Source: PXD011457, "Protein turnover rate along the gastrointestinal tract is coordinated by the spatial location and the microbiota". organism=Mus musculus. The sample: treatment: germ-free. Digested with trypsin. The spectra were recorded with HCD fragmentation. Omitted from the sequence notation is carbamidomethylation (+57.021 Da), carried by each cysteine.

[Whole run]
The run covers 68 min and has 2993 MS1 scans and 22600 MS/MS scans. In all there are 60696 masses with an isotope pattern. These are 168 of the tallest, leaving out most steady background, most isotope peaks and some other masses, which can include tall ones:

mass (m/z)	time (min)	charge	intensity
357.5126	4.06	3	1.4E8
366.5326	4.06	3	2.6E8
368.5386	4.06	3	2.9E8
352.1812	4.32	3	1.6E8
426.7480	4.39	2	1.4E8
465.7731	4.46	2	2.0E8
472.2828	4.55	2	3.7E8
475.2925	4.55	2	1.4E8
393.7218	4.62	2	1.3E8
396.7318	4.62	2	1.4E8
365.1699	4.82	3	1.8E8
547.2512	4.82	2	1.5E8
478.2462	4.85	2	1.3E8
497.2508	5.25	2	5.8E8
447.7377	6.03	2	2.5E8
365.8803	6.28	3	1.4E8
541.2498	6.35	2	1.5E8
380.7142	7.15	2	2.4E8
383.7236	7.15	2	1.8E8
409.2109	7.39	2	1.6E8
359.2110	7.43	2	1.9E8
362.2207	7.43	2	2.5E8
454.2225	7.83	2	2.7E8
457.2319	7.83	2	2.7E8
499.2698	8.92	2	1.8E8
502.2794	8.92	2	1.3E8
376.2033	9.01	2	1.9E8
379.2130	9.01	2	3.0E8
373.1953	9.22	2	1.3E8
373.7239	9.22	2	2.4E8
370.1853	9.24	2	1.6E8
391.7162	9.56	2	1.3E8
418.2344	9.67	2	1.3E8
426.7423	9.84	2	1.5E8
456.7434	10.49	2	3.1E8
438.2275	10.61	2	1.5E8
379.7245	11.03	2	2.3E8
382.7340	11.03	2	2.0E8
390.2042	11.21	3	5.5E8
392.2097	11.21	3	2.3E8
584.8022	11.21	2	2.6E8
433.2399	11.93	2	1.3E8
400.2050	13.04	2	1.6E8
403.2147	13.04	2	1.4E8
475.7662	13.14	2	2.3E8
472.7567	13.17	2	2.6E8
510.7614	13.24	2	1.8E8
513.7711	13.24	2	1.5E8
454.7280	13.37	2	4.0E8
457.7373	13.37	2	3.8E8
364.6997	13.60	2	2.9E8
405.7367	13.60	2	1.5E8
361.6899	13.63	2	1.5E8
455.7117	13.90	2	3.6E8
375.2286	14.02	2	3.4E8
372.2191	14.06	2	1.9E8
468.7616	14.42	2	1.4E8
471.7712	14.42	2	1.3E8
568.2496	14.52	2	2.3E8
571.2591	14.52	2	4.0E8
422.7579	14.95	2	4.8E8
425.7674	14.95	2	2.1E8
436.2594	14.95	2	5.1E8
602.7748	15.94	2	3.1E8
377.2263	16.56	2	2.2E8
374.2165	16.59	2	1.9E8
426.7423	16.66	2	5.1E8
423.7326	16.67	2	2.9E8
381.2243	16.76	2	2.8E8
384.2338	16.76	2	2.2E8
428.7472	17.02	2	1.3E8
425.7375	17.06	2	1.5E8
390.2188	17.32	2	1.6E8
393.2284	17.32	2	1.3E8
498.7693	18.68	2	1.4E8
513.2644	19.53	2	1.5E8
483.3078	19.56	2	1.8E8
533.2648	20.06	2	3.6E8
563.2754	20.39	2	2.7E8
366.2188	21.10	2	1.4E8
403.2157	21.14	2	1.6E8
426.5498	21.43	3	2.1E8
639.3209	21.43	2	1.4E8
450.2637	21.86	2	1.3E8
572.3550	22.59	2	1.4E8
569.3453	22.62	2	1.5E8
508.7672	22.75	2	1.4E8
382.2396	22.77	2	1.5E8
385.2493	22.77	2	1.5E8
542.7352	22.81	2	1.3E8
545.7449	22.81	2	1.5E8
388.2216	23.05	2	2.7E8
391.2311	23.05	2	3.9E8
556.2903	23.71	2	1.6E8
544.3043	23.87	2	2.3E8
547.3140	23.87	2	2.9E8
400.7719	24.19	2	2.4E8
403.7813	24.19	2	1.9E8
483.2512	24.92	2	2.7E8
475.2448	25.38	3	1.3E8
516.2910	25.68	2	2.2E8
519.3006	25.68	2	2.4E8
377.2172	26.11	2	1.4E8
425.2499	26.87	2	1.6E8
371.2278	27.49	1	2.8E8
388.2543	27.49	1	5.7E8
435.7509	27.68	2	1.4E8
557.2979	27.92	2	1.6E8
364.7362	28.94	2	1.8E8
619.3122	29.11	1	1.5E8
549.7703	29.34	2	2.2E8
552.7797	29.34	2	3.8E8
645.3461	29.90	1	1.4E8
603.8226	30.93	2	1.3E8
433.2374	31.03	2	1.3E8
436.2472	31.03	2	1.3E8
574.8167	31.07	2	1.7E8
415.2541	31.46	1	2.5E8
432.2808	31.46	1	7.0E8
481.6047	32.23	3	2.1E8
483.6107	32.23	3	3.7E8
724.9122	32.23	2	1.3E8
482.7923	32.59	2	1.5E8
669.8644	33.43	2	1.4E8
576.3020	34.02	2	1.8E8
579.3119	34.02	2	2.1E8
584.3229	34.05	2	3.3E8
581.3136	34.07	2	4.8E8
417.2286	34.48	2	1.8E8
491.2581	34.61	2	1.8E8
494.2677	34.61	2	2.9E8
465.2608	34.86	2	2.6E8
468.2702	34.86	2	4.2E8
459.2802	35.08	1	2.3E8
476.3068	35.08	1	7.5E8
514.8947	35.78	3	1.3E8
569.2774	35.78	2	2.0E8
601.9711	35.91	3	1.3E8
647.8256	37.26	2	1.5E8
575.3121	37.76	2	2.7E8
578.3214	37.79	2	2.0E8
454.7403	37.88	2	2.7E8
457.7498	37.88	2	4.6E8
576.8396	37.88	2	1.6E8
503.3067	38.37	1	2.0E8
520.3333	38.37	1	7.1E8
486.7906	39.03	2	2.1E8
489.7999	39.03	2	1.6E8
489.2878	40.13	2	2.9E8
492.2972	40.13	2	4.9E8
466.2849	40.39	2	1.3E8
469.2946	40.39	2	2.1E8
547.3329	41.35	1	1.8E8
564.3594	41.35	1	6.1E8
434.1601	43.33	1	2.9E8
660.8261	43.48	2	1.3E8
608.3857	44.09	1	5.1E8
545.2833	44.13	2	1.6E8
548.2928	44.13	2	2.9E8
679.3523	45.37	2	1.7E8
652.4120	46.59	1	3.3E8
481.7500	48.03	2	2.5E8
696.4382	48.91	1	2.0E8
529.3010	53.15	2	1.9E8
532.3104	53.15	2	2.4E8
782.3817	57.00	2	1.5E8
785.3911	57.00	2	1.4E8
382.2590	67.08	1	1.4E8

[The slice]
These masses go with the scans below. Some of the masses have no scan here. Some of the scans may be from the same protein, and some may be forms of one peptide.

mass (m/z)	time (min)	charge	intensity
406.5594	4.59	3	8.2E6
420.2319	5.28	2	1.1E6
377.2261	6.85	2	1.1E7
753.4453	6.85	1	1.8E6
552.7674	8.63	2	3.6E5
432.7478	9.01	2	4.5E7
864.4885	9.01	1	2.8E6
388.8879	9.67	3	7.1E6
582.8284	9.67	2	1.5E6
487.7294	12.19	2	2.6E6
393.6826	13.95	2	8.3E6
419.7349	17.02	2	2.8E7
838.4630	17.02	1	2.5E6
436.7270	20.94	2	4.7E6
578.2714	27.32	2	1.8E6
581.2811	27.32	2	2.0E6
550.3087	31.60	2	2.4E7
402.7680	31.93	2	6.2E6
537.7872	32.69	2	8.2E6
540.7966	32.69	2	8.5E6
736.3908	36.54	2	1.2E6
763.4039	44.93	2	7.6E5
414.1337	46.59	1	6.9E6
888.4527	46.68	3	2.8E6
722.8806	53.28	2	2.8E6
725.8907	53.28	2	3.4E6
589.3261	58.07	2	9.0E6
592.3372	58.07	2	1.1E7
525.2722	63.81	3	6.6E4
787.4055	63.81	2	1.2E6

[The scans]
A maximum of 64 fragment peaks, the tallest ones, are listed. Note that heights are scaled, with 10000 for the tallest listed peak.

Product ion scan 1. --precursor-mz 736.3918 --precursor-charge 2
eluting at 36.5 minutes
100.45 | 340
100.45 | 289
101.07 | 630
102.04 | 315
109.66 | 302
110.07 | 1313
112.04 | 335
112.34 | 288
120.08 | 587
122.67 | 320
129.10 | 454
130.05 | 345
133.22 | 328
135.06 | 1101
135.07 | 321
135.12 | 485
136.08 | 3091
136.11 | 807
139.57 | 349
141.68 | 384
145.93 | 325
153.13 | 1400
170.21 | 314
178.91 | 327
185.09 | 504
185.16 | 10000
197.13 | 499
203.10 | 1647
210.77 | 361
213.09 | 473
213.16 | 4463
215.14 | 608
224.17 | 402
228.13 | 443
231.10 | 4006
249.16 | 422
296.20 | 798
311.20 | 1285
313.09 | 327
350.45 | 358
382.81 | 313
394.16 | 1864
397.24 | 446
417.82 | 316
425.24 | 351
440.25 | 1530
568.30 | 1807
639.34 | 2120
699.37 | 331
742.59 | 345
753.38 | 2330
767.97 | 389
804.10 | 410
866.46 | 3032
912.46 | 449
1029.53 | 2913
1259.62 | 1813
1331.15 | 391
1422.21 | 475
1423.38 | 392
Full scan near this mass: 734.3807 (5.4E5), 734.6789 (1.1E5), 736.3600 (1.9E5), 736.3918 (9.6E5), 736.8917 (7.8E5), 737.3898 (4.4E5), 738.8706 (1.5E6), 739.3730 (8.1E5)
Identified fragments:
* 153.13 = y1
* 224.17 = y2
* 311.20 = y3
* 440.25 = y4
* 568.30 = y5
* 639.34 = y6
* 753.38 = y7
* 866.46 = y8
* 1029.53 = y9
* 1259.62 = y11
* 213.16 = b2
* 135.12 = y1-H2O
* 136.11 = y1-NH3
* 296.20 = b3-H2O
* 425.24 = b4-H2O
* 185.16 = a2
* 197.13 = internal-IT-H2O
* 203.10 = internal-TE-CO
* 213.09 = internal-TE-H2O
* 215.14 = internal-IT
* 228.13 = internal-LN
* 231.10 = internal-TE
* 394.16 = internal-TEY
* 101.07 = Imm-Q
* 136.08 = Imm-Y
What it could be:
  VITEYLNAQESAK(+6) (confident, 99%)
From: Staphylococcal nuclease domain-containing protein 1 (Snd1, Q78PY7)

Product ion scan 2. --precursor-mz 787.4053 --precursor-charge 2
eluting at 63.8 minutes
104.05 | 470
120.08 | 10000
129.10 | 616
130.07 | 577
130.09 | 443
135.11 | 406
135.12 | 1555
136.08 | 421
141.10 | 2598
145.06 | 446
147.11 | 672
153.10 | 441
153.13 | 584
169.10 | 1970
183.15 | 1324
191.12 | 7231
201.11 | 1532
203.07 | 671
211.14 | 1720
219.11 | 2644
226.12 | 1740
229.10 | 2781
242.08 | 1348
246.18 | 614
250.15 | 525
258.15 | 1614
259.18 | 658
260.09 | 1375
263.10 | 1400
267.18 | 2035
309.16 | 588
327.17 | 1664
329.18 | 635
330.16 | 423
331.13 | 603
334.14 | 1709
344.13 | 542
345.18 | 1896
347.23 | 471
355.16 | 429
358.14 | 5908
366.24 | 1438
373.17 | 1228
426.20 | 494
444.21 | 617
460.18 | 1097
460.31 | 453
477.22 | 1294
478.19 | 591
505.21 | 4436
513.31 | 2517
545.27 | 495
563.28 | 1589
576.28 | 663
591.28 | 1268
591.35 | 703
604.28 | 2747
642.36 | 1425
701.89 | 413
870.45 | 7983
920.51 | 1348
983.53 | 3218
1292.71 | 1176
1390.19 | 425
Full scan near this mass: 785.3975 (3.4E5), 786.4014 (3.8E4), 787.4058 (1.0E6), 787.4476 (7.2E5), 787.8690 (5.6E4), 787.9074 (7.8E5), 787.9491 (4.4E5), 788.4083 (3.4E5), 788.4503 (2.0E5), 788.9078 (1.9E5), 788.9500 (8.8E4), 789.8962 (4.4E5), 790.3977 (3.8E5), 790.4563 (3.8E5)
Identified fragments:
* 153.13 = y1
* 267.18 = y2
* 366.24 = y3
* 513.31 = y4
* 642.36 = y5
* 870.45 = y7
* 983.53 = y8
* 219.11 = b2
* 334.14 = b3
* 478.19 = b5
* 591.28 = b6
* 135.12 = y1-H2O
* 250.15 = y2-NH3
* 460.18 = b5-H2O
* 191.12 = a2
* 563.28 = a6
* 145.06 = internal-SG
* 183.15 = internal-IP-CO
* 201.11 = internal-PM-CO
* 203.07 = internal-DS
* 211.14 = internal-IP
* 229.10 = internal-PM
* 242.08 = internal-DSG-H2O
* 258.15 = internal-SGI
* 260.09 = internal-DSG
* 263.10 = internal-FD
* 358.14 = internal-PME
* 373.17 = internal-DSGI
* 505.21 = internal-PMEF
* 604.28 = internal-PMEFV
* 104.05 = Imm-M
* 120.08 = Imm-F
What it could be:
  AFDSGIIPMEFVNK(+6) (confident, 99%)
From: ATP-citrate synthase (Acly, Q91V92)

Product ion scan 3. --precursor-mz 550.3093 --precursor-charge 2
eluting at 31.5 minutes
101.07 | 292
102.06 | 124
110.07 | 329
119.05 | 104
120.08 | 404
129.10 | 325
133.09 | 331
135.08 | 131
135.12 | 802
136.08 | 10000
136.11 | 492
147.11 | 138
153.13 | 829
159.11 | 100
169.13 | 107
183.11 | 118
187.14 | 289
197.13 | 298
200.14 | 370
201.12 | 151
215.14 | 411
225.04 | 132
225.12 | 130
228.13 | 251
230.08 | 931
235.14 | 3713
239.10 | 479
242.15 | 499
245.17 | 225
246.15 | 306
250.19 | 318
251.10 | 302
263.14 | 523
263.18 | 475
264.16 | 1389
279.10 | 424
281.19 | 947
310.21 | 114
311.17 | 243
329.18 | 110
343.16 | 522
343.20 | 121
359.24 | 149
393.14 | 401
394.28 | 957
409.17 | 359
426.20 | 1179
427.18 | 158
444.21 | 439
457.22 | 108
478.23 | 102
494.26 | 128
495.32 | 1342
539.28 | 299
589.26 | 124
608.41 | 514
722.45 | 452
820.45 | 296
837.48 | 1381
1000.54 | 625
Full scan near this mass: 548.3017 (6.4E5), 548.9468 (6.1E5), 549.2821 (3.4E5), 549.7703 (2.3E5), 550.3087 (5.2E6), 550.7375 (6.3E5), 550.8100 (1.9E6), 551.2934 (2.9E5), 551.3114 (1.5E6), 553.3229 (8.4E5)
Identified fragments:
* 153.13 = y1
* 281.19 = y2
* 394.28 = y3
* 495.32 = y4
* 608.41 = y5
* 722.45 = y6
* 837.48 = y7
* 1000.54 = y8
* 263.14 = b2
* 135.12 = y1-H2O
* 136.11 = y1-NH3
* 263.18 = y2-H2O
* 264.16 = y2-NH3
* 820.45 = y7-NH3
* 235.14 = a2
* 187.14 = internal-LT-CO
* 197.13 = internal-LT-H2O
* 200.14 = internal-NL-CO
* 215.14 = internal-LT
* 228.13 = internal-NL
* 230.08 = internal-DN
* 242.15 = internal-LQ
* 251.10 = internal-YD-CO
* 279.10 = internal-YD
* 311.17 = internal-NLT-H2O
* 329.18 = internal-NLT
* 343.16 = internal-DNL
* 343.20 = internal-TLQ
* 393.14 = internal-YDN
* 444.21 = internal-DNLT
* 101.07 = Imm-Q
* 136.08 = Imm-Y
What it could be:
  VYDNLTLQK(+6) (confident, 99%)
From: Keratin, type I cytoskeletal 20 (Krt20, Q9D312) (or a close relative)

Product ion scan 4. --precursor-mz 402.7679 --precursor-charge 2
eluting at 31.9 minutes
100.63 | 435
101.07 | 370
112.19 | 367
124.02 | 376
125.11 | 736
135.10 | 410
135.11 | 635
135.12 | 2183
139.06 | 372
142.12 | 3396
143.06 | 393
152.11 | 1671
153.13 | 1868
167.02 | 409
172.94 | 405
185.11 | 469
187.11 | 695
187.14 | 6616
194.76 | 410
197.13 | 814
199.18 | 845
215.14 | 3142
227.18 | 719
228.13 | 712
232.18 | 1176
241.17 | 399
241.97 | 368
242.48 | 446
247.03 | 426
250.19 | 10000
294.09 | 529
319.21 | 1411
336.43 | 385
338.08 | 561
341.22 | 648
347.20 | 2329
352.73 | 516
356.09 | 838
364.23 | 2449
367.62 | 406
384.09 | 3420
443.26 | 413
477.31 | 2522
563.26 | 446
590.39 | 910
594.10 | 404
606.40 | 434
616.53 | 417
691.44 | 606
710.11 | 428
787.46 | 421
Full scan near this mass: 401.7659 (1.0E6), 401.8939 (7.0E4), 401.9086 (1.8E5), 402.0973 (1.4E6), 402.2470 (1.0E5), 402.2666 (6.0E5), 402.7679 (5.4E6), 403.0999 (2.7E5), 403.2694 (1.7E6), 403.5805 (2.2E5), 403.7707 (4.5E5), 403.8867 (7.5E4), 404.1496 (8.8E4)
Identified fragments:
* 153.13 = y1
* 250.19 = y2
* 364.23 = y3
* 477.31 = y4
* 590.39 = y5
* 691.44 = y6
* 215.14 = b2
* 135.12 = y1-H2O
* 232.18 = y2-H2O
* 347.20 = y3-NH3
* 197.13 = b2-H2O
* 187.14 = a2
* 199.18 = internal-LL-CO
* 227.18 = internal-LL
* 228.13 = internal-LN
* 341.22 = internal-LLN
What it could be:
  LTLLNPK(+6) (confident, 99%)
From: ATP-citrate synthase (Acly, Q91V92)

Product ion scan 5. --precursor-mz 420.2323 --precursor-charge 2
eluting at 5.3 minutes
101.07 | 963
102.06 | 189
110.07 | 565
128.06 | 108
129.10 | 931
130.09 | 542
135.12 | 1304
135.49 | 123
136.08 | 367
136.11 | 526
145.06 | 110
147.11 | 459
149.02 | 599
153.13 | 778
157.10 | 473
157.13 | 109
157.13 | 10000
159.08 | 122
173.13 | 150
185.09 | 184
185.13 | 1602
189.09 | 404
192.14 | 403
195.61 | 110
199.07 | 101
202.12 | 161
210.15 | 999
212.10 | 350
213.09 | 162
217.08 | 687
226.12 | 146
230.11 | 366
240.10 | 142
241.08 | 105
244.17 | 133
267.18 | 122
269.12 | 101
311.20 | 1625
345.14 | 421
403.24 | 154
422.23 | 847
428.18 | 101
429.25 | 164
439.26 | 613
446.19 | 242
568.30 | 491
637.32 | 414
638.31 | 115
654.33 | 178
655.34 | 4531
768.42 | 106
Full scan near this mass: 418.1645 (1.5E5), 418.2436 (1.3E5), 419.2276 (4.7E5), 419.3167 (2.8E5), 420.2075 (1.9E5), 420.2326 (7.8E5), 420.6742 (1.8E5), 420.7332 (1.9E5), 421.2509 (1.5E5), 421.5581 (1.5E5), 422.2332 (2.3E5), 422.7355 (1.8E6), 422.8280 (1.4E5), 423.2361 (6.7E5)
Identified fragments:
* 153.13 = y1
* 210.15 = y2
* 311.20 = y3
* 439.26 = y4
* 568.30 = y5
* 655.34 = y6
* 768.42 = y7
* 185.13 = b2
* 135.12 = y1-H2O
* 136.11 = y1-NH3
* 192.14 = y2-H2O
* 422.23 = y4-NH3
* 637.32 = y6-H2O
* 638.31 = y6-NH3
* 157.13 = a2
* 244.17 = a3
* 159.08 = internal-TG
* 189.09 = internal-SE-CO
* 199.07 = internal-SE-H2O
* 202.12 = internal-QT-CO
* 212.10 = internal-QT-H2O
* 217.08 = internal-SE
* 230.11 = internal-QT
* 345.14 = internal-SEQ
* 446.19 = internal-SEQT
* 101.07 = Imm-Q
* 102.06 = Imm-E
What it could be:
  AISEQTGK(+6) (confident, 99%)
From: ATP-citrate synthase (Acly, Q91V92)

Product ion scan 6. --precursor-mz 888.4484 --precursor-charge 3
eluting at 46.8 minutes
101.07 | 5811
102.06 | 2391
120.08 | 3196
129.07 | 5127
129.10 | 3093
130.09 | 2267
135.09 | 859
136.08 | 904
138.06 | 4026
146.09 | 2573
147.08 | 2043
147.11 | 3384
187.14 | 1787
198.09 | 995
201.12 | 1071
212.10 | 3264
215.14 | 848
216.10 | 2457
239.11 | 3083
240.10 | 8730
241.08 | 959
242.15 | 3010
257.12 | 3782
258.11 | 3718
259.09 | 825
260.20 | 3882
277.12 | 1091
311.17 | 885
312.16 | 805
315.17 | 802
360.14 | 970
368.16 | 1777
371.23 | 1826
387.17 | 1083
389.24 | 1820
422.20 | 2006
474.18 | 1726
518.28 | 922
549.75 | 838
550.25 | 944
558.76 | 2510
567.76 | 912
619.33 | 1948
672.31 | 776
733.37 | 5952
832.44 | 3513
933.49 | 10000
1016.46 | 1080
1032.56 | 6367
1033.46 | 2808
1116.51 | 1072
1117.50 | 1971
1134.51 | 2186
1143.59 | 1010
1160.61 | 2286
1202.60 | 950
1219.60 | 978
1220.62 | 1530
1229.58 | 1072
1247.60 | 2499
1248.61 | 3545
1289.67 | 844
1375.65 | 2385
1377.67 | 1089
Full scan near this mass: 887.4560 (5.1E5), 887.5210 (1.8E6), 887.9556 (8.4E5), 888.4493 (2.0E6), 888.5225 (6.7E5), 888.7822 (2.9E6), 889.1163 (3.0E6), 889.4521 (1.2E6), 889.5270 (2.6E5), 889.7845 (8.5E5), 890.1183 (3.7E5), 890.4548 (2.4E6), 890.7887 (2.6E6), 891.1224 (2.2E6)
Identified fragments:
* 147.11 = y1
* 260.20 = y2
* 389.24 = y3
* 518.28 = y4
* 619.33 = y5
* 733.37 = y6
* 832.44 = y7
* 933.49 = y8
* 1032.56 = y9
* 1160.61 = y10
* 258.11 = b2
* 1033.46 = b8
* 1134.51 = b9
* 567.76 = b9^2
* 1247.60 = b10
* 1375.65 = b11
* 129.10 = y1-H2O
* 130.09 = y1-NH3
* 371.23 = y3-H2O
* 1143.59 = y10-NH3
* 240.10 = b2-H2O
* 241.08 = b2-NH3
* 387.17 = b3-H2O
* 672.31 = b5-H2O
* 1116.51 = b9-H2O
* 1117.50 = b9-NH3
* 558.76 = b9-H2O^2
* 1229.58 = b10-H2O
* 102.06 = a1
* 1219.60 = a10
* 187.14 = internal-TL-CO
* 198.09 = internal-QS-H2O
* 201.12 = internal-VT
* 215.14 = internal-TL
* 216.10 = internal-QS
* 242.15 = internal-LQ
* 257.12 = internal-QQ
* 259.09 = internal-EE
* 277.12 = internal-FE
* 315.17 = internal-TVN
* 360.14 = internal-TEE
* 474.18 = internal-NTEE
* 101.07 = Imm-Q
* 120.08 = Imm-F
* 1248.61 = b10 isotope
What it could be:
  EQFERQSQTLQQQVTVNTEELK (confident, 99%)
From: Keratin, type I cytoskeletal 20 (Krt20, Q9D312) (or a close relative)

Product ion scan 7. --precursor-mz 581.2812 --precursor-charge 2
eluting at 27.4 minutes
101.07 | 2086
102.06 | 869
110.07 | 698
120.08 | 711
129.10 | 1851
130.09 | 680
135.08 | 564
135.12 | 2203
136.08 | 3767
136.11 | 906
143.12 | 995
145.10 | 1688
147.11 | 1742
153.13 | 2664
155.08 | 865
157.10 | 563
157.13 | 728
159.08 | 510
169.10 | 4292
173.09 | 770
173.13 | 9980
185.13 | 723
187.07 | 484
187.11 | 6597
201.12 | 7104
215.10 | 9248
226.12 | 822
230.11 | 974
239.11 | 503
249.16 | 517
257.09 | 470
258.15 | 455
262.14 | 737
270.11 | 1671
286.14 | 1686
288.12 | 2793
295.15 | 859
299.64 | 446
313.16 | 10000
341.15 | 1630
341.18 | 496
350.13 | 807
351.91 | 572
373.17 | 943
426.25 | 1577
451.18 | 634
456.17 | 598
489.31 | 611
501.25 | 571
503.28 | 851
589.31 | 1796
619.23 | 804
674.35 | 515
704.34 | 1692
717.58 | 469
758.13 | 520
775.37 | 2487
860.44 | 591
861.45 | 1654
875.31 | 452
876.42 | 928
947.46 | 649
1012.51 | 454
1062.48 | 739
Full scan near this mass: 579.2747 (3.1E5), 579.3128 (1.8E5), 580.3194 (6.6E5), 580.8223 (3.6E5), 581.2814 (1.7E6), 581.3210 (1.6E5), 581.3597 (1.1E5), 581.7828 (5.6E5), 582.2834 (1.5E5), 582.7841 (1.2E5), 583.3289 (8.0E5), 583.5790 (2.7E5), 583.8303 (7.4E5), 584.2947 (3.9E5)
Identified fragments:
* 153.13 = y1
* 313.16 = y2
* 426.25 = y3
* 589.31 = y4
* 704.34 = y5
* 775.37 = y6
* 876.42 = y7
* 947.46 = y8
* 1062.48 = y9
* 215.10 = b2
* 286.14 = b3
* 135.12 = y1-H2O
* 136.11 = y1-NH3
* 295.15 = y2-H2O
* 187.11 = a2
* 258.15 = a3
* 145.10 = internal-AT-CO
* 155.08 = internal-AT-H2O
* 159.08 = internal-DA-CO
* 173.09 = internal-AT
* 187.07 = internal-DA
* 270.11 = internal-DAT-H2O
* 288.12 = internal-DAT
* 350.13 = internal-ADY
* 451.18 = internal-TADY
* 136.08 = Imm-Y
What it could be:
  VDATADYICK(+6) (confident, 99%)
From: ATP-citrate synthase (Acly, Q91V92)

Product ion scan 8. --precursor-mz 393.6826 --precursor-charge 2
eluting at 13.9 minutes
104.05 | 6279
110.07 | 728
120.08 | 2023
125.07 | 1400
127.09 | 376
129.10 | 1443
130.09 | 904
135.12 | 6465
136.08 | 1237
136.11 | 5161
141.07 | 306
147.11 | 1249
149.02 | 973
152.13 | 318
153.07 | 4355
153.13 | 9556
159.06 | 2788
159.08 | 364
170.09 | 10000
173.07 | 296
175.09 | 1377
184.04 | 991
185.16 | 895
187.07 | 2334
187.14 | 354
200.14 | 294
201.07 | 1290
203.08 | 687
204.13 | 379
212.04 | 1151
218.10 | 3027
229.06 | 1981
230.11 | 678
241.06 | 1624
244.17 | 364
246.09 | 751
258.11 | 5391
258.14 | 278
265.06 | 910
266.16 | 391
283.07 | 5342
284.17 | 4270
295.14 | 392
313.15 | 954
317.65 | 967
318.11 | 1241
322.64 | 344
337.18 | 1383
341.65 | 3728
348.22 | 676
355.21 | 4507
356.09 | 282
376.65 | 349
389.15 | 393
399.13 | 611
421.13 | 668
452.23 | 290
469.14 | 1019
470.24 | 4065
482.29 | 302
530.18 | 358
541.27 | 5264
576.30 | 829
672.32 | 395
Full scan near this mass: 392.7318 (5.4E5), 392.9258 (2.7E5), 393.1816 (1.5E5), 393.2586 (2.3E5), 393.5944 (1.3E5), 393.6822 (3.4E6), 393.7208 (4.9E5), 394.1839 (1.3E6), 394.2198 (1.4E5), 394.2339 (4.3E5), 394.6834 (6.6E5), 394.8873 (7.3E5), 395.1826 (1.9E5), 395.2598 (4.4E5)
Identified fragments:
* 153.13 = y1
* 284.17 = y2
* 355.21 = y3
* 470.24 = y4
* 541.27 = y5
* 672.32 = y6
* 246.09 = b2
* 135.12 = y1-H2O
* 136.11 = y1-NH3
* 266.16 = y2-H2O
* 452.23 = y4-H2O
* 229.06 = b2-NH3
* 218.10 = a2
* 258.11 = internal-ADA
* 318.11 = internal-MAD
* 389.15 = internal-MADA
* 104.05 = Imm-M
What it could be:
  NMADAMK(+6) (confident, 99%)
From: ATP-citrate synthase (Acly, Q91V92)

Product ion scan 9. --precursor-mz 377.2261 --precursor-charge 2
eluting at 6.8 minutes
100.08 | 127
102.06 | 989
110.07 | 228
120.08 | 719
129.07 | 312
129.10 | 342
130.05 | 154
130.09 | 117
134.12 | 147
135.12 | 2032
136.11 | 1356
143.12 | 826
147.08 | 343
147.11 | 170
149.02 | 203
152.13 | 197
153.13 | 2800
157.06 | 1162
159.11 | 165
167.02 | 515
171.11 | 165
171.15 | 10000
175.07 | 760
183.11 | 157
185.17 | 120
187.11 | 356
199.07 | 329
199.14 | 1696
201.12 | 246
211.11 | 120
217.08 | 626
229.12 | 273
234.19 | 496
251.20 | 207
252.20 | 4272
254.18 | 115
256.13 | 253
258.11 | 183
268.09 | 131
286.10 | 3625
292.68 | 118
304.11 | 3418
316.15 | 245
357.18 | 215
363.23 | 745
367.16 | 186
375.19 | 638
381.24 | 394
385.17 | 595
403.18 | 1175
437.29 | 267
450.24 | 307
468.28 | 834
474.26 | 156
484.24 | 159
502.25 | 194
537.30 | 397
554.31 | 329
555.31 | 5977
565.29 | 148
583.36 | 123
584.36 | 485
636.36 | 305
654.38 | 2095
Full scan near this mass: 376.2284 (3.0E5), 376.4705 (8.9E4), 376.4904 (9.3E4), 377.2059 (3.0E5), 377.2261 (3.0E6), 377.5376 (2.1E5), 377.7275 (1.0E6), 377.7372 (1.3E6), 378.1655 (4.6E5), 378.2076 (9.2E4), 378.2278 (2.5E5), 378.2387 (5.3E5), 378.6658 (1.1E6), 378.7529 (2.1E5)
Identified fragments:
* 153.13 = y1
* 252.20 = y2
* 381.24 = y3
* 468.28 = y4
* 555.31 = y5
* 654.38 = y6
* 199.14 = b2
* 502.25 = b5
* 135.12 = y1-H2O
* 136.11 = y1-NH3
* 234.19 = y2-H2O
* 363.23 = y3-H2O
* 537.30 = y5-H2O
* 636.36 = y6-H2O
* 484.24 = b5-H2O
* 171.15 = a2
* 474.26 = a5
* 147.08 = internal-SS-CO
* 157.06 = internal-SS-H2O
* 159.11 = internal-VS-CO
* 175.07 = internal-SS
* 187.11 = internal-VS
* 199.07 = internal-SE-H2O
* 201.12 = internal-EV-CO
* 211.11 = internal-EV-H2O
* 217.08 = internal-SE
* 229.12 = internal-EV
* 286.10 = internal-SSE-H2O
* 304.11 = internal-SSE
* 316.15 = internal-SEV
* 403.18 = internal-VSSE
* 102.06 = Imm-E
What it could be:
  VVSSEVK(+6) (confident, 99%)
From: Keratin, type I cytoskeletal 20 (Krt20, Q9D312) (or a close relative)

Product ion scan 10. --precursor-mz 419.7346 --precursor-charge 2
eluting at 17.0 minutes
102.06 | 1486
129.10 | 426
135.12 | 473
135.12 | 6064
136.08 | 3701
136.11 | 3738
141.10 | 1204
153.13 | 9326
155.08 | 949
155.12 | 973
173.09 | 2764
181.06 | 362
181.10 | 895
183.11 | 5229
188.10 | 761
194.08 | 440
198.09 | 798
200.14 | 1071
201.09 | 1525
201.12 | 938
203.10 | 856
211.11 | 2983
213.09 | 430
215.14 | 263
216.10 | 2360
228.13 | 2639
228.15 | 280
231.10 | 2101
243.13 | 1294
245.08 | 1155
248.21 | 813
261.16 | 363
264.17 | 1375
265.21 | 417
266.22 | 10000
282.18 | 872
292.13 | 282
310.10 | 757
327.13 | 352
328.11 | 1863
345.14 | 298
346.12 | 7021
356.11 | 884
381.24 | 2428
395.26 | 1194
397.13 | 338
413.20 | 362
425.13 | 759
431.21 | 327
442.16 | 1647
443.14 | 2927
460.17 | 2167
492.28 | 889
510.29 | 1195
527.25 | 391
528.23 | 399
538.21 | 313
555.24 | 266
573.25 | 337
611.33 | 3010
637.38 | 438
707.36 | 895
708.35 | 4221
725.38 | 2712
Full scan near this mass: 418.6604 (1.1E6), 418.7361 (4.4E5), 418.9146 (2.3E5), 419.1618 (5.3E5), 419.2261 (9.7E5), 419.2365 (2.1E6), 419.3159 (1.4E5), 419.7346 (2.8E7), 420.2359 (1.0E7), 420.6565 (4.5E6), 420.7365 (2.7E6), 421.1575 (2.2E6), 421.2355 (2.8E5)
Identified fragments:
* 153.13 = y1
* 266.22 = y2
* 381.24 = y3
* 510.29 = y4
* 611.33 = y5
* 725.38 = y6
* 228.13 = b2
* 573.25 = b5
* 135.12 = y1-H2O
* 136.11 = y1-NH3
* 248.21 = y2-H2O
* 492.28 = y4-H2O
* 707.36 = y6-H2O
* 708.35 = y6-NH3
* 211.11 = b2-NH3
* 555.24 = b5-H2O
* 200.14 = a2
* 188.10 = internal-NT-CO
* 198.09 = internal-NT-H2O
* 203.10 = internal-TE-CO
* 213.09 = internal-TE-H2O
* 216.10 = internal-NT
* 231.10 = internal-TE
* 245.08 = internal-ED
* 327.13 = internal-NTE-H2O
* 328.11 = internal-TED-H2O
* 345.14 = internal-NTE
* 346.12 = internal-TED
* 460.17 = internal-NTED
* 102.06 = Imm-E
What it could be:
  LNTEDIK(+6) (confident, 99%)
From: ATP-citrate synthase (Acly, Q91V92)

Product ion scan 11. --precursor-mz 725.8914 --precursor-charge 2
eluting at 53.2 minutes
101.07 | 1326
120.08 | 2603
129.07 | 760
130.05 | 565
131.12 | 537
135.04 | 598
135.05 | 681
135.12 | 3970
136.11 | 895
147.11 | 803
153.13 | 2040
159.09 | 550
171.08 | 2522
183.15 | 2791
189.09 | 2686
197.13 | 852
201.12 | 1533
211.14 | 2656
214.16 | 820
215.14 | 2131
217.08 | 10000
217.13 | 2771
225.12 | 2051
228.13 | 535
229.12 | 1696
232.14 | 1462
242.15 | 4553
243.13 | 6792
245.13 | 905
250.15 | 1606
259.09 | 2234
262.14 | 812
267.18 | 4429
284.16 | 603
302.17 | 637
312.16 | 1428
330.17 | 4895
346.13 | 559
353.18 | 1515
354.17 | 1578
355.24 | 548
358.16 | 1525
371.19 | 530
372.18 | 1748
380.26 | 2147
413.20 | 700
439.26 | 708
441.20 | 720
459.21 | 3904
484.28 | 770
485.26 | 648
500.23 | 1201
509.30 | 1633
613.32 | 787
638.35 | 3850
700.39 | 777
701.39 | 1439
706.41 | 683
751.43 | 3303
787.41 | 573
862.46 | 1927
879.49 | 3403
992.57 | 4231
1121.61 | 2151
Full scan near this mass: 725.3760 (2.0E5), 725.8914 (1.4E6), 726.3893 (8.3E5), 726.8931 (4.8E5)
Identified fragments:
* 153.13 = y1
* 267.18 = y2
* 380.26 = y3
* 509.30 = y4
* 638.35 = y5
* 751.43 = y6
* 879.49 = y7
* 992.57 = y8
* 1121.61 = y9
* 217.08 = b2
* 330.17 = b3
* 459.21 = b4
* 135.12 = y1-H2O
* 136.11 = y1-NH3
* 250.15 = y2-NH3
* 862.46 = y7-NH3
* 312.16 = b3-H2O
* 441.20 = b4-H2O
* 189.09 = a2
* 302.17 = a3
* 201.12 = internal-DL-CO
* 214.16 = internal-IQ-CO
* 215.14 = internal-LE-CO
* 225.12 = internal-LE-H2O
* 228.13 = internal-LN
* 229.12 = internal-DL
* 242.15 = internal-IQ
* 243.13 = internal-LE
* 259.09 = internal-EE
* 353.18 = internal-EIQ-H2O
* 354.17 = internal-IEE-H2O
* 355.24 = internal-IQI
* 358.16 = internal-DLE
* 371.19 = internal-EIQ
* 372.18 = internal-IEE
* 484.28 = internal-LEIQ
* 485.26 = internal-IEEL
* 500.23 = internal-QIEE
* 101.07 = Imm-Q
What it could be:
  TDLEIQIEELNK(+6) (confident, 99%)
From: Keratin, type I cytoskeletal 20 (Krt20, Q9D312) (or a close relative)

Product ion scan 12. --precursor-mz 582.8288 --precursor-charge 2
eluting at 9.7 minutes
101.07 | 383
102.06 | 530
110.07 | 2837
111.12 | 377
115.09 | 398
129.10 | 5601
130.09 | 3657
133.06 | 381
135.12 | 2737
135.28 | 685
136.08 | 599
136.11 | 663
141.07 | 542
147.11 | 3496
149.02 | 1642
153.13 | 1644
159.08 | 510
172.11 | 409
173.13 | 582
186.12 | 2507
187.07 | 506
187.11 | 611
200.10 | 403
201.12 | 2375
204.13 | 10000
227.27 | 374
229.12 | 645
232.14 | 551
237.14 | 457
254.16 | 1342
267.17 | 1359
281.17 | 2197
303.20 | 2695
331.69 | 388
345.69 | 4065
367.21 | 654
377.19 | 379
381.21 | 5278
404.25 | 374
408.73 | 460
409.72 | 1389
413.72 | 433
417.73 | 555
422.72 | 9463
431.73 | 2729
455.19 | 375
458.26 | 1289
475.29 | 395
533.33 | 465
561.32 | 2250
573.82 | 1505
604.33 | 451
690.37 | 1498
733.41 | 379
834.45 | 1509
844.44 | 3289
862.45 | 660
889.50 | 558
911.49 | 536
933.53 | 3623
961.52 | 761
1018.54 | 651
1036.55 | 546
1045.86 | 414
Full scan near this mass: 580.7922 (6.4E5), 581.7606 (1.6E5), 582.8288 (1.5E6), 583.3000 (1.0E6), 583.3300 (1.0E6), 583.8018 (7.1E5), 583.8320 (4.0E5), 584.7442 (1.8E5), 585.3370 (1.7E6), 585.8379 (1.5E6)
Identified fragments:
* 147.11 = y1
* 204.13 = y2
* 303.20 = y3
* 404.25 = y4
* 475.29 = y5
* 604.33 = y6
* 911.49 = y9
* 254.16 = b2
* 561.32 = b5
* 281.17 = b5^2
* 690.37 = b6
* 345.69 = b6^2
* 381.21 = b7^2
* 862.45 = b8
* 431.73 = b8^2
* 961.52 = b9
* 1018.54 = b10
* 129.10 = y1-H2O
* 130.09 = y1-NH3
* 186.12 = y2-H2O
* 187.11 = y2-NH3
* 458.26 = y5-NH3
* 237.14 = b2-NH3
* 844.44 = b8-H2O
* 422.72 = b8-H2O^2
* 533.33 = a5
* 834.45 = a8
* 933.53 = a9
* 573.82 = prec-H2O^2
* 173.13 = internal-TV-CO
* 201.12 = internal-TV
* 102.06 = Imm-E
* 110.07 = Imm-H
What it could be:
  PRLGHEATVGK (confident, 99%)
From: ATP-citrate synthase (Acly, Q91V92)

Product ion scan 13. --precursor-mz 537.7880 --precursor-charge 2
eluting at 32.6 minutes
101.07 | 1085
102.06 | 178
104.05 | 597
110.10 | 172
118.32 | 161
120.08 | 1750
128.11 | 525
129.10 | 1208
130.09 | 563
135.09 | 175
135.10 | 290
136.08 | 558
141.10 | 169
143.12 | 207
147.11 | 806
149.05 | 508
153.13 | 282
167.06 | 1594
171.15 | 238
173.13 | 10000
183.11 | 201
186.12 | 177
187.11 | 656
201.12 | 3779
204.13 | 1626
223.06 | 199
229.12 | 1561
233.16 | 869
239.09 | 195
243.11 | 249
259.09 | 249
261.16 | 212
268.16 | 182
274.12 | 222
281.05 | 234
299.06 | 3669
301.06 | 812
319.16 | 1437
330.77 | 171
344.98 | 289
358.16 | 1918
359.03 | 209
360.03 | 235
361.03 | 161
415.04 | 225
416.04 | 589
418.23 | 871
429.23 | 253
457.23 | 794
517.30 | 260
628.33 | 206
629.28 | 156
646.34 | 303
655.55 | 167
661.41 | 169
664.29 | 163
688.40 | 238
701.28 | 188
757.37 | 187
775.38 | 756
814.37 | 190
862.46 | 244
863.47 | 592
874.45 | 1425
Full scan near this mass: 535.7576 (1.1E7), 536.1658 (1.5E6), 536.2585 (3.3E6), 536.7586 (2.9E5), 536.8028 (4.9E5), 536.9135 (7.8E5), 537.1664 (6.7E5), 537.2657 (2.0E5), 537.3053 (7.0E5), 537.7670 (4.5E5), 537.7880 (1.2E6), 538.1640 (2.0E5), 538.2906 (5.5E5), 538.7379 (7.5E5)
Identified fragments:
* 147.11 = y1
* 204.13 = y2
* 319.16 = y3
* 418.23 = y4
* 517.30 = y5
* 646.34 = y6
* 775.38 = y7
* 874.45 = y8
* 201.12 = b2
* 429.23 = b4
* 129.10 = y1-H2O
* 130.09 = y1-NH3
* 186.12 = y2-H2O
* 187.11 = y2-NH3
* 628.33 = y6-H2O
* 757.37 = y7-H2O
* 183.11 = b2-H2O
* 173.13 = a2
* 229.12 = internal-VE
* 259.09 = internal-EE
* 358.16 = internal-VEE
* 457.23 = internal-VVEE
* 102.06 = Imm-E
What it could be:
  TVVEEVVDGK (confident, 99%)
From: Keratin, type I cytoskeletal 20 (Krt20, Q9D312) (or a close relative)

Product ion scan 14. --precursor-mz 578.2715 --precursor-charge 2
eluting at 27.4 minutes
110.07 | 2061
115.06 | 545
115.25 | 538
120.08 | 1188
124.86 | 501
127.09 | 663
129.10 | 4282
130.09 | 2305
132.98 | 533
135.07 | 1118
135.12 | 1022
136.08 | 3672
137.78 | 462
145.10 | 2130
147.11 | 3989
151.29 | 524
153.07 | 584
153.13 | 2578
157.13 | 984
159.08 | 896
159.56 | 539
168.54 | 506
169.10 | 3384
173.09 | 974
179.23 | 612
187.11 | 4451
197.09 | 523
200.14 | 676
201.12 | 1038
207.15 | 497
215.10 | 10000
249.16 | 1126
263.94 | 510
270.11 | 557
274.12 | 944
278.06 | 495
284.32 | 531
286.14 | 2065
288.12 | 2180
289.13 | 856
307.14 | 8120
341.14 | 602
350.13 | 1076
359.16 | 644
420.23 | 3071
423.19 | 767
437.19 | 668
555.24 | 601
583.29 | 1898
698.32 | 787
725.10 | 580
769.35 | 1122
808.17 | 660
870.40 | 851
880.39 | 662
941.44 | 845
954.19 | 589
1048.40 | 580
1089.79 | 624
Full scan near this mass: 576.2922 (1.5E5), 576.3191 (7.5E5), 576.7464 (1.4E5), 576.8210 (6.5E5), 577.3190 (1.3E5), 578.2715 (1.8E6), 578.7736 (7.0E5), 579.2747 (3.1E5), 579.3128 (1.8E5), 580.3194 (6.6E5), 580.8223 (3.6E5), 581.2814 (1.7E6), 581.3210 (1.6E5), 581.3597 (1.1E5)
Against scan 7, the neutral mass is about 6.02 Da lighter. The peaks in common include that scan's b2 and b3. Moved by the same mass: scan 7's y1 to 147.11, y2 to 307.14, y3 to 420.23, y4 to 583.29, y5 to 698.32.
Identified fragments:
* 147.11 = y1
* 307.14 = y2
* 420.23 = y3
* 583.29 = y4
* 698.32 = y5
* 769.35 = y6
* 870.40 = y7
* 941.44 = y8
* 215.10 = b2
* 286.14 = b3
* 129.10 = y1-H2O
* 130.09 = y1-NH3
* 289.13 = y2-H2O
* 197.09 = b2-H2O
* 555.24 = b6-H2O
* 187.11 = a2
* 145.10 = internal-AT-CO
* 173.09 = internal-AT
* 270.11 = internal-DAT-H2O
* 274.12 = internal-IC
* 288.12 = internal-DAT
* 350.13 = internal-ADY
* 359.16 = internal-DATA
* 437.19 = internal-YIC
* 136.08 = Imm-Y
What it could be:
  VDATADYICK (confident, 99%)
From: ATP-citrate synthase (Acly, Q91V92)

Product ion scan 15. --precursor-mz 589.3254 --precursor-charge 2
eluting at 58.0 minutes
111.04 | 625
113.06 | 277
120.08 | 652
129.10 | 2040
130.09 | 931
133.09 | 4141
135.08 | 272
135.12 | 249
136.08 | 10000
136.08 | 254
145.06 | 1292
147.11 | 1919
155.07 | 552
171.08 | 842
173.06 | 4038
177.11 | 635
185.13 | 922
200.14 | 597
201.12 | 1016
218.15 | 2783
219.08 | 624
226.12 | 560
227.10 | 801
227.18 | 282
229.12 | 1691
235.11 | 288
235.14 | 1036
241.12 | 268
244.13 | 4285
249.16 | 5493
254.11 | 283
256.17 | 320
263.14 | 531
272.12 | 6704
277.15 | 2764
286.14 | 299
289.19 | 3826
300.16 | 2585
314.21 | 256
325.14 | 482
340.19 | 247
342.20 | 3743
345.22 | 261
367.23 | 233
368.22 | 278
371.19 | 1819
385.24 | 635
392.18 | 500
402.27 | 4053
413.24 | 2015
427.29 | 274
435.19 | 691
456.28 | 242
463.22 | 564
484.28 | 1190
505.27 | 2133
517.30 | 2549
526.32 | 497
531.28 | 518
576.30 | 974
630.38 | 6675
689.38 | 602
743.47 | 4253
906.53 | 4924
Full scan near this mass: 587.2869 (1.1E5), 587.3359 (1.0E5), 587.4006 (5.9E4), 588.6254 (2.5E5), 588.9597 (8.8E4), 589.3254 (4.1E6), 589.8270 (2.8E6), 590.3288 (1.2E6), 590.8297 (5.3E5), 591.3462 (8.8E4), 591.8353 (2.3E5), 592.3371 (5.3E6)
Identified fragments:
* 147.11 = y1
* 218.15 = y2
* 289.19 = y3
* 402.27 = y4
* 517.30 = y5
* 630.38 = y6
* 743.47 = y7
* 906.53 = y8
* 173.06 = b2
* 272.12 = b3
* 435.19 = b4
* 129.10 = y1-H2O
* 130.09 = y1-NH3
* 200.14 = y2-H2O
* 201.12 = y2-NH3
* 385.24 = y4-NH3
* 254.11 = b3-H2O
* 145.06 = a2
* 244.13 = a3
* 185.13 = internal-LA
* 227.18 = internal-IL
* 229.12 = internal-LD
* 235.14 = internal-VY-CO
* 249.16 = internal-YI-CO
* 256.17 = internal-LAA
* 263.14 = internal-VY
* 277.15 = internal-YI
* 300.16 = internal-DLA
* 342.20 = internal-ILD
* 371.19 = internal-DLAA
* 413.24 = internal-LDLA
* 505.27 = internal-YILD
* 136.08 = Imm-Y
What it could be:
  DGVYILDLAAK (confident, 99%)
From: ATP-citrate synthase (Acly, Q91V92)

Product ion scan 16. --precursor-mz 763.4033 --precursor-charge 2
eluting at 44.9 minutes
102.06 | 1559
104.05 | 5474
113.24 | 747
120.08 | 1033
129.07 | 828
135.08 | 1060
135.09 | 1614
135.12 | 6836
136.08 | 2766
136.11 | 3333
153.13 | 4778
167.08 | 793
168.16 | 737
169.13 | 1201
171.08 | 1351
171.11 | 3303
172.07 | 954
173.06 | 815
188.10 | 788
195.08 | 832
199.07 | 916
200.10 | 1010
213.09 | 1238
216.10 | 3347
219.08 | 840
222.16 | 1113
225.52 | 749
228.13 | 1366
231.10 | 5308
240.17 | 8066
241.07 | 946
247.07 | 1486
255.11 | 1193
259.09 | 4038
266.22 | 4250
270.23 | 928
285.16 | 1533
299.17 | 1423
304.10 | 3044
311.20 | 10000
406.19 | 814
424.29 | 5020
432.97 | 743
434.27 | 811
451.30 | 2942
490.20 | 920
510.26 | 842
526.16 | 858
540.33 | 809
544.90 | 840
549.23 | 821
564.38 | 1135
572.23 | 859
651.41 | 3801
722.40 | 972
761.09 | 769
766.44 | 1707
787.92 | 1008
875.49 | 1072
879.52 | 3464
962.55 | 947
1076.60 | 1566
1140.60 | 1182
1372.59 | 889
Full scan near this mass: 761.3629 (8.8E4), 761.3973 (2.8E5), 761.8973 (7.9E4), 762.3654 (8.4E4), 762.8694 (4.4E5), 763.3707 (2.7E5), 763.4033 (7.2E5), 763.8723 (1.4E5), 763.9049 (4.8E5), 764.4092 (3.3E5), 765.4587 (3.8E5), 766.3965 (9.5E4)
Identified fragments:
* 153.13 = y1
* 240.17 = y2
* 311.20 = y3
* 424.29 = y4
* 651.41 = y6
* 766.44 = y7
* 879.52 = y8
* 1140.60 = y11
* 171.11 = b2
* 285.16 = b3
* 135.12 = y1-H2O
* 136.11 = y1-NH3
* 222.16 = y2-H2O
* 172.07 = internal-GN
* 188.10 = internal-NT-CO
* 216.10 = internal-NT
* 228.13 = internal-NI
* 490.20 = internal-M(ox)LDN
* 104.05 = Imm-M
What it could be:
  IGNTGGM(ox)LDNILASK(+6) (confident, 99%)
From: ATP-citrate synthase (Acly, Q91V92)

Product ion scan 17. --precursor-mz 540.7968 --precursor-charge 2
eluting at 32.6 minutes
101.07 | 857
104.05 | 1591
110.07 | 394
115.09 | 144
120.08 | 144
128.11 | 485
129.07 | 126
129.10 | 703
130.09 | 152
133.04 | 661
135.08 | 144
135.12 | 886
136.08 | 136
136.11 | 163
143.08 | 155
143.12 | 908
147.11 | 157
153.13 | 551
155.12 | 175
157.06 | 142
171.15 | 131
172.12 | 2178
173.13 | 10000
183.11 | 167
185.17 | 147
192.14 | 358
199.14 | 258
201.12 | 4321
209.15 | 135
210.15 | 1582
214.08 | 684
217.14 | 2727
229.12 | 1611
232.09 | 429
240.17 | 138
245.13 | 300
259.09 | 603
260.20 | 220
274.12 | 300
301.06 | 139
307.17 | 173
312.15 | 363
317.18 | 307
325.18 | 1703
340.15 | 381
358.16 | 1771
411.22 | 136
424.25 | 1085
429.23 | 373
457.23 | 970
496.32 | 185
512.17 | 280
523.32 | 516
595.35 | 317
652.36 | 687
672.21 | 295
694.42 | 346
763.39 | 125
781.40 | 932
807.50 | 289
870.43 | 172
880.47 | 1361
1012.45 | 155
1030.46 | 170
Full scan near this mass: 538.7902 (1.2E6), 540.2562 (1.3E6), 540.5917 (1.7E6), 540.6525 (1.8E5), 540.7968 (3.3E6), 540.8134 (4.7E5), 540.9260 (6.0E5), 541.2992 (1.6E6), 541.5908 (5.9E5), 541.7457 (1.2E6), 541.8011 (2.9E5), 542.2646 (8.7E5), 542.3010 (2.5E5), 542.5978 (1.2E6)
Compared with scan 13, this peptide measures about 6.02 Da heavier. The peaks in common include that scan's b2 and b4. Shifted by that mass: scan 13's y1 to 153.13, y2 to 210.15, y3 to 325.18, y4 to 424.25, y5 to 523.32.
Identified fragments:
* 153.13 = y1
* 210.15 = y2
* 325.18 = y3
* 424.25 = y4
* 523.32 = y5
* 652.36 = y6
* 781.40 = y7
* 880.47 = y8
* 201.12 = b2
* 429.23 = b4
* 135.12 = y1-H2O
* 136.11 = y1-NH3
* 192.14 = y2-H2O
* 307.17 = y3-H2O
* 763.39 = y7-H2O
* 183.11 = b2-H2O
* 411.22 = b4-H2O
* 173.13 = a2
* 171.15 = internal-VV-CO
* 199.14 = internal-VV
* 229.12 = internal-VE
* 259.09 = internal-EE
* 340.15 = internal-VEE-H2O
* 358.16 = internal-VEE
* 457.23 = internal-VVEE
What it could be:
  TVVEEVVDGK(+6) (confident, 99%)
From: Keratin, type I cytoskeletal 20 (Krt20, Q9D312) (or a close relative)

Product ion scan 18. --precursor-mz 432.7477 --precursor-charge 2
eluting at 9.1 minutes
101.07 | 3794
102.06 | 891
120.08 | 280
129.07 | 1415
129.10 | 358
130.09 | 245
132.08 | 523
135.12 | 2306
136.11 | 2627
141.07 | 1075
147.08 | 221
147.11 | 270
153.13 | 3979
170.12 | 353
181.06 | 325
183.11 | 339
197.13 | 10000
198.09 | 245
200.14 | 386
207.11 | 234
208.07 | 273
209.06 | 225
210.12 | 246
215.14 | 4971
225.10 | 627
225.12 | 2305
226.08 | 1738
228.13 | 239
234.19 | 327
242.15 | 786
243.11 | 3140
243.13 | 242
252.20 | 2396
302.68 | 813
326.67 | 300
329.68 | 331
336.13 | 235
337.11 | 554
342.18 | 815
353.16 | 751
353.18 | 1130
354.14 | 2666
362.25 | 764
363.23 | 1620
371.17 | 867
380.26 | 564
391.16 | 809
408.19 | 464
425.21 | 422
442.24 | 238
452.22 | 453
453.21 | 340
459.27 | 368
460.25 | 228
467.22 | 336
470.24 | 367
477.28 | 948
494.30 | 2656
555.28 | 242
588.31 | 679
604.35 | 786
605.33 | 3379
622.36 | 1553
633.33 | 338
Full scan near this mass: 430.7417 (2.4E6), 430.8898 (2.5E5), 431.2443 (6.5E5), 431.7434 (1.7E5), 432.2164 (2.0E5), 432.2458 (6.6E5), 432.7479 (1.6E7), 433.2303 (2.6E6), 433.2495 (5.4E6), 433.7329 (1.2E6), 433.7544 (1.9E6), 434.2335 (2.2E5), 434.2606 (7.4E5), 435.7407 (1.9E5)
Identified fragments:
* 153.13 = y1
* 252.20 = y2
* 380.26 = y3
* 494.30 = y4
* 622.36 = y5
* 243.13 = b2
* 135.12 = y1-H2O
* 136.11 = y1-NH3
* 234.19 = y2-H2O
* 362.25 = y3-H2O
* 363.23 = y3-NH3
* 477.28 = y4-NH3
* 605.33 = y5-NH3
* 225.12 = b2-H2O
* 353.18 = b3-H2O
* 467.22 = b4-H2O
* 102.06 = a1
* 215.14 = a2
* 200.14 = internal-QV-CO
* 228.13 = internal-QV
* 242.15 = internal-LQ
* 243.11 = internal-QN
* 342.18 = internal-NQV
* 371.17 = internal-QNQ
* 470.24 = internal-QNQV
* 101.07 = Imm-Q
What it could be:
  ELQNQVK(+6) (confident, 99%)
From: Keratin, type I cytoskeletal 20 (Krt20, Q9D312) (or a close relative)

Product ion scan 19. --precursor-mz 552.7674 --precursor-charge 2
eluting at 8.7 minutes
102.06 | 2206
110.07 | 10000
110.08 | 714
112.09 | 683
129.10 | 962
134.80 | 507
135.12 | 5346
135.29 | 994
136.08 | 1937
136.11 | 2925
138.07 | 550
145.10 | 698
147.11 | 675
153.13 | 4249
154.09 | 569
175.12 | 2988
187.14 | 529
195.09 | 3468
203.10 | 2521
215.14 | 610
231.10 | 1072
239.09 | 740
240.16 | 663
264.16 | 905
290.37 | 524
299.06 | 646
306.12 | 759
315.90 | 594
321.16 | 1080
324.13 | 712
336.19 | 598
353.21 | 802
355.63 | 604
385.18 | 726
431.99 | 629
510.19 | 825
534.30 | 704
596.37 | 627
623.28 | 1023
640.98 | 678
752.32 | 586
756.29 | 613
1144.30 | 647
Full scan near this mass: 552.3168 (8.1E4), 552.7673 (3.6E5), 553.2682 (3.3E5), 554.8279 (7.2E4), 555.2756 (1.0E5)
Identified fragments:
* 153.13 = y1
* 353.21 = y3
* 195.09 = b2
* 324.13 = b3
* 510.19 = b5
* 623.28 = b6
* 752.32 = b7
* 135.12 = y1-H2O
* 136.11 = y1-NH3
* 264.16 = y2-H2O
* 336.19 = y3-NH3
* 306.12 = b3-H2O
* 102.06 = Imm-E
* 110.07 = Imm-H
What it could be:
  HGEEGIEAEK(+6) (confident, 99%)
From: Damage-control phosphatase ARMT1 (Armt1, A6H630)

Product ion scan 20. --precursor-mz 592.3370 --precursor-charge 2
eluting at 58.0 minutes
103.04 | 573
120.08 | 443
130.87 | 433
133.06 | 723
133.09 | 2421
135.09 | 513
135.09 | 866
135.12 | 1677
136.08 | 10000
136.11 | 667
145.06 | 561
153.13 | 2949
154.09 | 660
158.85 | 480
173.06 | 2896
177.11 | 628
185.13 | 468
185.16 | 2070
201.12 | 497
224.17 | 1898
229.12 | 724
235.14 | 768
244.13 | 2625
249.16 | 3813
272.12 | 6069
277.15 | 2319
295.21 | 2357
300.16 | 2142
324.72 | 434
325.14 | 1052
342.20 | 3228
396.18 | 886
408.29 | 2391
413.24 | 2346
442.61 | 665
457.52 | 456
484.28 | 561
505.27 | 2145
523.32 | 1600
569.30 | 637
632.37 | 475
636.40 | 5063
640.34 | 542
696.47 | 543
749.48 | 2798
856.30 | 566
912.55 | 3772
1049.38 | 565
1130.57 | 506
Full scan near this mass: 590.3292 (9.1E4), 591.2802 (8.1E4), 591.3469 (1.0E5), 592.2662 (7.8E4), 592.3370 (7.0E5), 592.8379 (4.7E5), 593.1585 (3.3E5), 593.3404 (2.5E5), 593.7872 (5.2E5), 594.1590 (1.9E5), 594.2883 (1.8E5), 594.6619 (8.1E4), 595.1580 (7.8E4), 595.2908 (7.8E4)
Relative to scan 15, the neutral mass is about 6.02 Da heavier. Shared peaks include that scan's b2 and b3. Moved by the same mass: scan 15's y1 to 153.13, y2 to 224.17, y3 to 295.21, y4 to 408.29, y5 to 523.32.
Identified fragments:
* 153.13 = y1
* 224.17 = y2
* 295.21 = y3
* 408.29 = y4
* 523.32 = y5
* 636.40 = y6
* 749.48 = y7
* 912.55 = y8
* 173.06 = b2
* 272.12 = b3
* 135.12 = y1-H2O
* 136.11 = y1-NH3
* 145.06 = a2
* 244.13 = a3
* 185.13 = internal-LA
* 201.12 = internal-LD-CO
* 229.12 = internal-LD
* 249.16 = internal-YI-CO
* 277.15 = internal-YI
* 300.16 = internal-DLA
* 342.20 = internal-ILD
* 413.24 = internal-LDLA
* 505.27 = internal-YILD
* 136.08 = Imm-Y
What it could be:
  DGVYILDLAAK(+6) (confident, 99%)
From: ATP-citrate synthase (Acly, Q91V92)

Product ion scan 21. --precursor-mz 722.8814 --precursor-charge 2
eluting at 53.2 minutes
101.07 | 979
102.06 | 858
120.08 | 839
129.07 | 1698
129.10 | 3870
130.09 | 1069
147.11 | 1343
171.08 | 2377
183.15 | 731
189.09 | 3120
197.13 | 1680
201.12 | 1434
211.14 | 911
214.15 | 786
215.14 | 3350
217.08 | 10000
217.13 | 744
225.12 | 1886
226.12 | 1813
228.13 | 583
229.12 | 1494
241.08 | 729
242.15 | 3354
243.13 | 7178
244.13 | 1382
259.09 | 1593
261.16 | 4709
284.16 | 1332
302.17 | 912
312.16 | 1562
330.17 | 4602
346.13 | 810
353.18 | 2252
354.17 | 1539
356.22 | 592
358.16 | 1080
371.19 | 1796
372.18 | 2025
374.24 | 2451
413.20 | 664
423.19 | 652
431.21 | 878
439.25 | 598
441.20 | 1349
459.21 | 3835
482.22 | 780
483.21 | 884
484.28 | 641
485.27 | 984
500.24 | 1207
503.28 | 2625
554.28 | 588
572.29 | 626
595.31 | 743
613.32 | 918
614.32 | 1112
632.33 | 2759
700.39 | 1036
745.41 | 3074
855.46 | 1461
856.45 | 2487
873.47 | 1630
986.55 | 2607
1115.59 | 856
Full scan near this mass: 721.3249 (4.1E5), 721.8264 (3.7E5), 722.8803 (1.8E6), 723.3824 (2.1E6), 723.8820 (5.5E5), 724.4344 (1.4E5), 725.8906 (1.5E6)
Compared with scan 11, this peptide measures about 6.02 Da lighter. The peaks in common include scan 11's b2, b3 and b4. Moved by the same mass: scan 11's y1 to 147.11, y2 to 261.16, y3 to 374.24, y4 to 503.28, y5 to 632.33.
Identified fragments:
* 147.11 = y1
* 261.16 = y2
* 374.24 = y3
* 503.28 = y4
* 632.33 = y5
* 745.41 = y6
* 873.47 = y7
* 986.55 = y8
* 1115.59 = y9
* 217.08 = b2
* 330.17 = b3
* 459.21 = b4
* 572.29 = b5
* 129.10 = y1-H2O
* 130.09 = y1-NH3
* 244.13 = y2-NH3
* 485.27 = y4-H2O
* 614.32 = y5-H2O
* 855.46 = y7-H2O
* 856.45 = y7-NH3
* 312.16 = b3-H2O
* 441.20 = b4-H2O
* 554.28 = b5-H2O
* 189.09 = a2
* 302.17 = a3
* 431.21 = a4
* 201.12 = internal-DL-CO
* 214.15 = internal-IQ-CO
* 215.14 = internal-LE-CO
* 225.12 = internal-LE-H2O
* 228.13 = internal-LN
* 229.12 = internal-DL
* 241.08 = internal-EE-H2O
* 242.15 = internal-IQ
* 243.13 = internal-LE
* 259.09 = internal-EE
* 353.18 = internal-EIQ-H2O
* 354.17 = internal-IEE-H2O
* 356.22 = internal-LEI
* 358.16 = internal-DLE
* 371.19 = internal-EIQ
* 372.18 = internal-IEE
* 484.28 = internal-LEIQ
* 500.24 = internal-QIEE
* 101.07 = Imm-Q
* 102.06 = Imm-E
What it could be:
  TDLEIQIEELNK (confident, 99%)
From: Keratin, type I cytoskeletal 20 (Krt20, Q9D312) (or a close relative)

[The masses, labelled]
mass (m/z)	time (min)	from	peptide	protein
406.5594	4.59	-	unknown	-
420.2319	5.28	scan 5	AISEQTGK(+6)	Acly
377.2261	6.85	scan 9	VVSSEVK(+6)	Krt20 (or a close relative)
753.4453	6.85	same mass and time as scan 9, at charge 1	VVSSEVK(+6)	Krt20 (or a close relative)
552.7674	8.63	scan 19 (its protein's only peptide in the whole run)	HGEEGIEAEK(+6)	Armt1 (rests on one peptide)
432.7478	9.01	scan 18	ELQNQVK(+6)	Krt20 (or a close relative)
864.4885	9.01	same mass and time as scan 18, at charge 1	ELQNQVK(+6)	Krt20 (or a close relative)
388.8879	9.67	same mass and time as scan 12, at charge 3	PRLGHEATVGK	Acly
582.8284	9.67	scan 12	PRLGHEATVGK	Acly
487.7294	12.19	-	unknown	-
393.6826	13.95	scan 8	NMADAMK(+6)	Acly
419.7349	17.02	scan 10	LNTEDIK(+6)	Acly
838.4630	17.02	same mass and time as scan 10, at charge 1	LNTEDIK(+6)	Acly
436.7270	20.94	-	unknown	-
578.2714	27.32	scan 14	VDATADYICK	Acly
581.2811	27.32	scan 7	VDATADYICK(+6)	Acly
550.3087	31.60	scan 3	VYDNLTLQK(+6)	Krt20 (or a close relative)
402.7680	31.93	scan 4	LTLLNPK(+6)	Acly
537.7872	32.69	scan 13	TVVEEVVDGK	Krt20 (or a close relative)
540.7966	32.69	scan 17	TVVEEVVDGK(+6)	Krt20 (or a close relative)
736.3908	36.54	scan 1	VITEYLNAQESAK(+6)	Snd1
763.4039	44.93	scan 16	IGNTGGM(ox)LDNILASK(+6)	Acly
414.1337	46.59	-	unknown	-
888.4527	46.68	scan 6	EQFERQSQTLQQQVTVNTEELK	Krt20 (or a close relative)
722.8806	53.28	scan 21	TDLEIQIEELNK	Krt20 (or a close relative)
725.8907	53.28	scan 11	TDLEIQIEELNK(+6)	Krt20 (or a close relative)
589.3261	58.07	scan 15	DGVYILDLAAK	Acly
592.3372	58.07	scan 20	DGVYILDLAAK(+6)	Acly
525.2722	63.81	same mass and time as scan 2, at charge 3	AFDSGIIPMEFVNK(+6)	Acly
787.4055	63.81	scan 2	AFDSGIIPMEFVNK(+6)	Acly

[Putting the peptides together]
- Scans 2, 4, 5, 7, 8, 10, 12, 14, 15, 16 and 20: 9 peptides of ATP-citrate synthase (Acly, Q91V92). These scans cover residues 5-12, 87-97, 160-166, 210-230, 266-272, 545-551, 626-640 and 939-952 of its 1091 residues.
- Scans 3, 6, 9, 11, 13, 17, 18 and 21: 6 peptides of Keratin, type I cytoskeletal 20 (Krt20, Q9D312). These scans cover residues 133-139, 186-206, 266-287 and 409-425 of its 431 residues.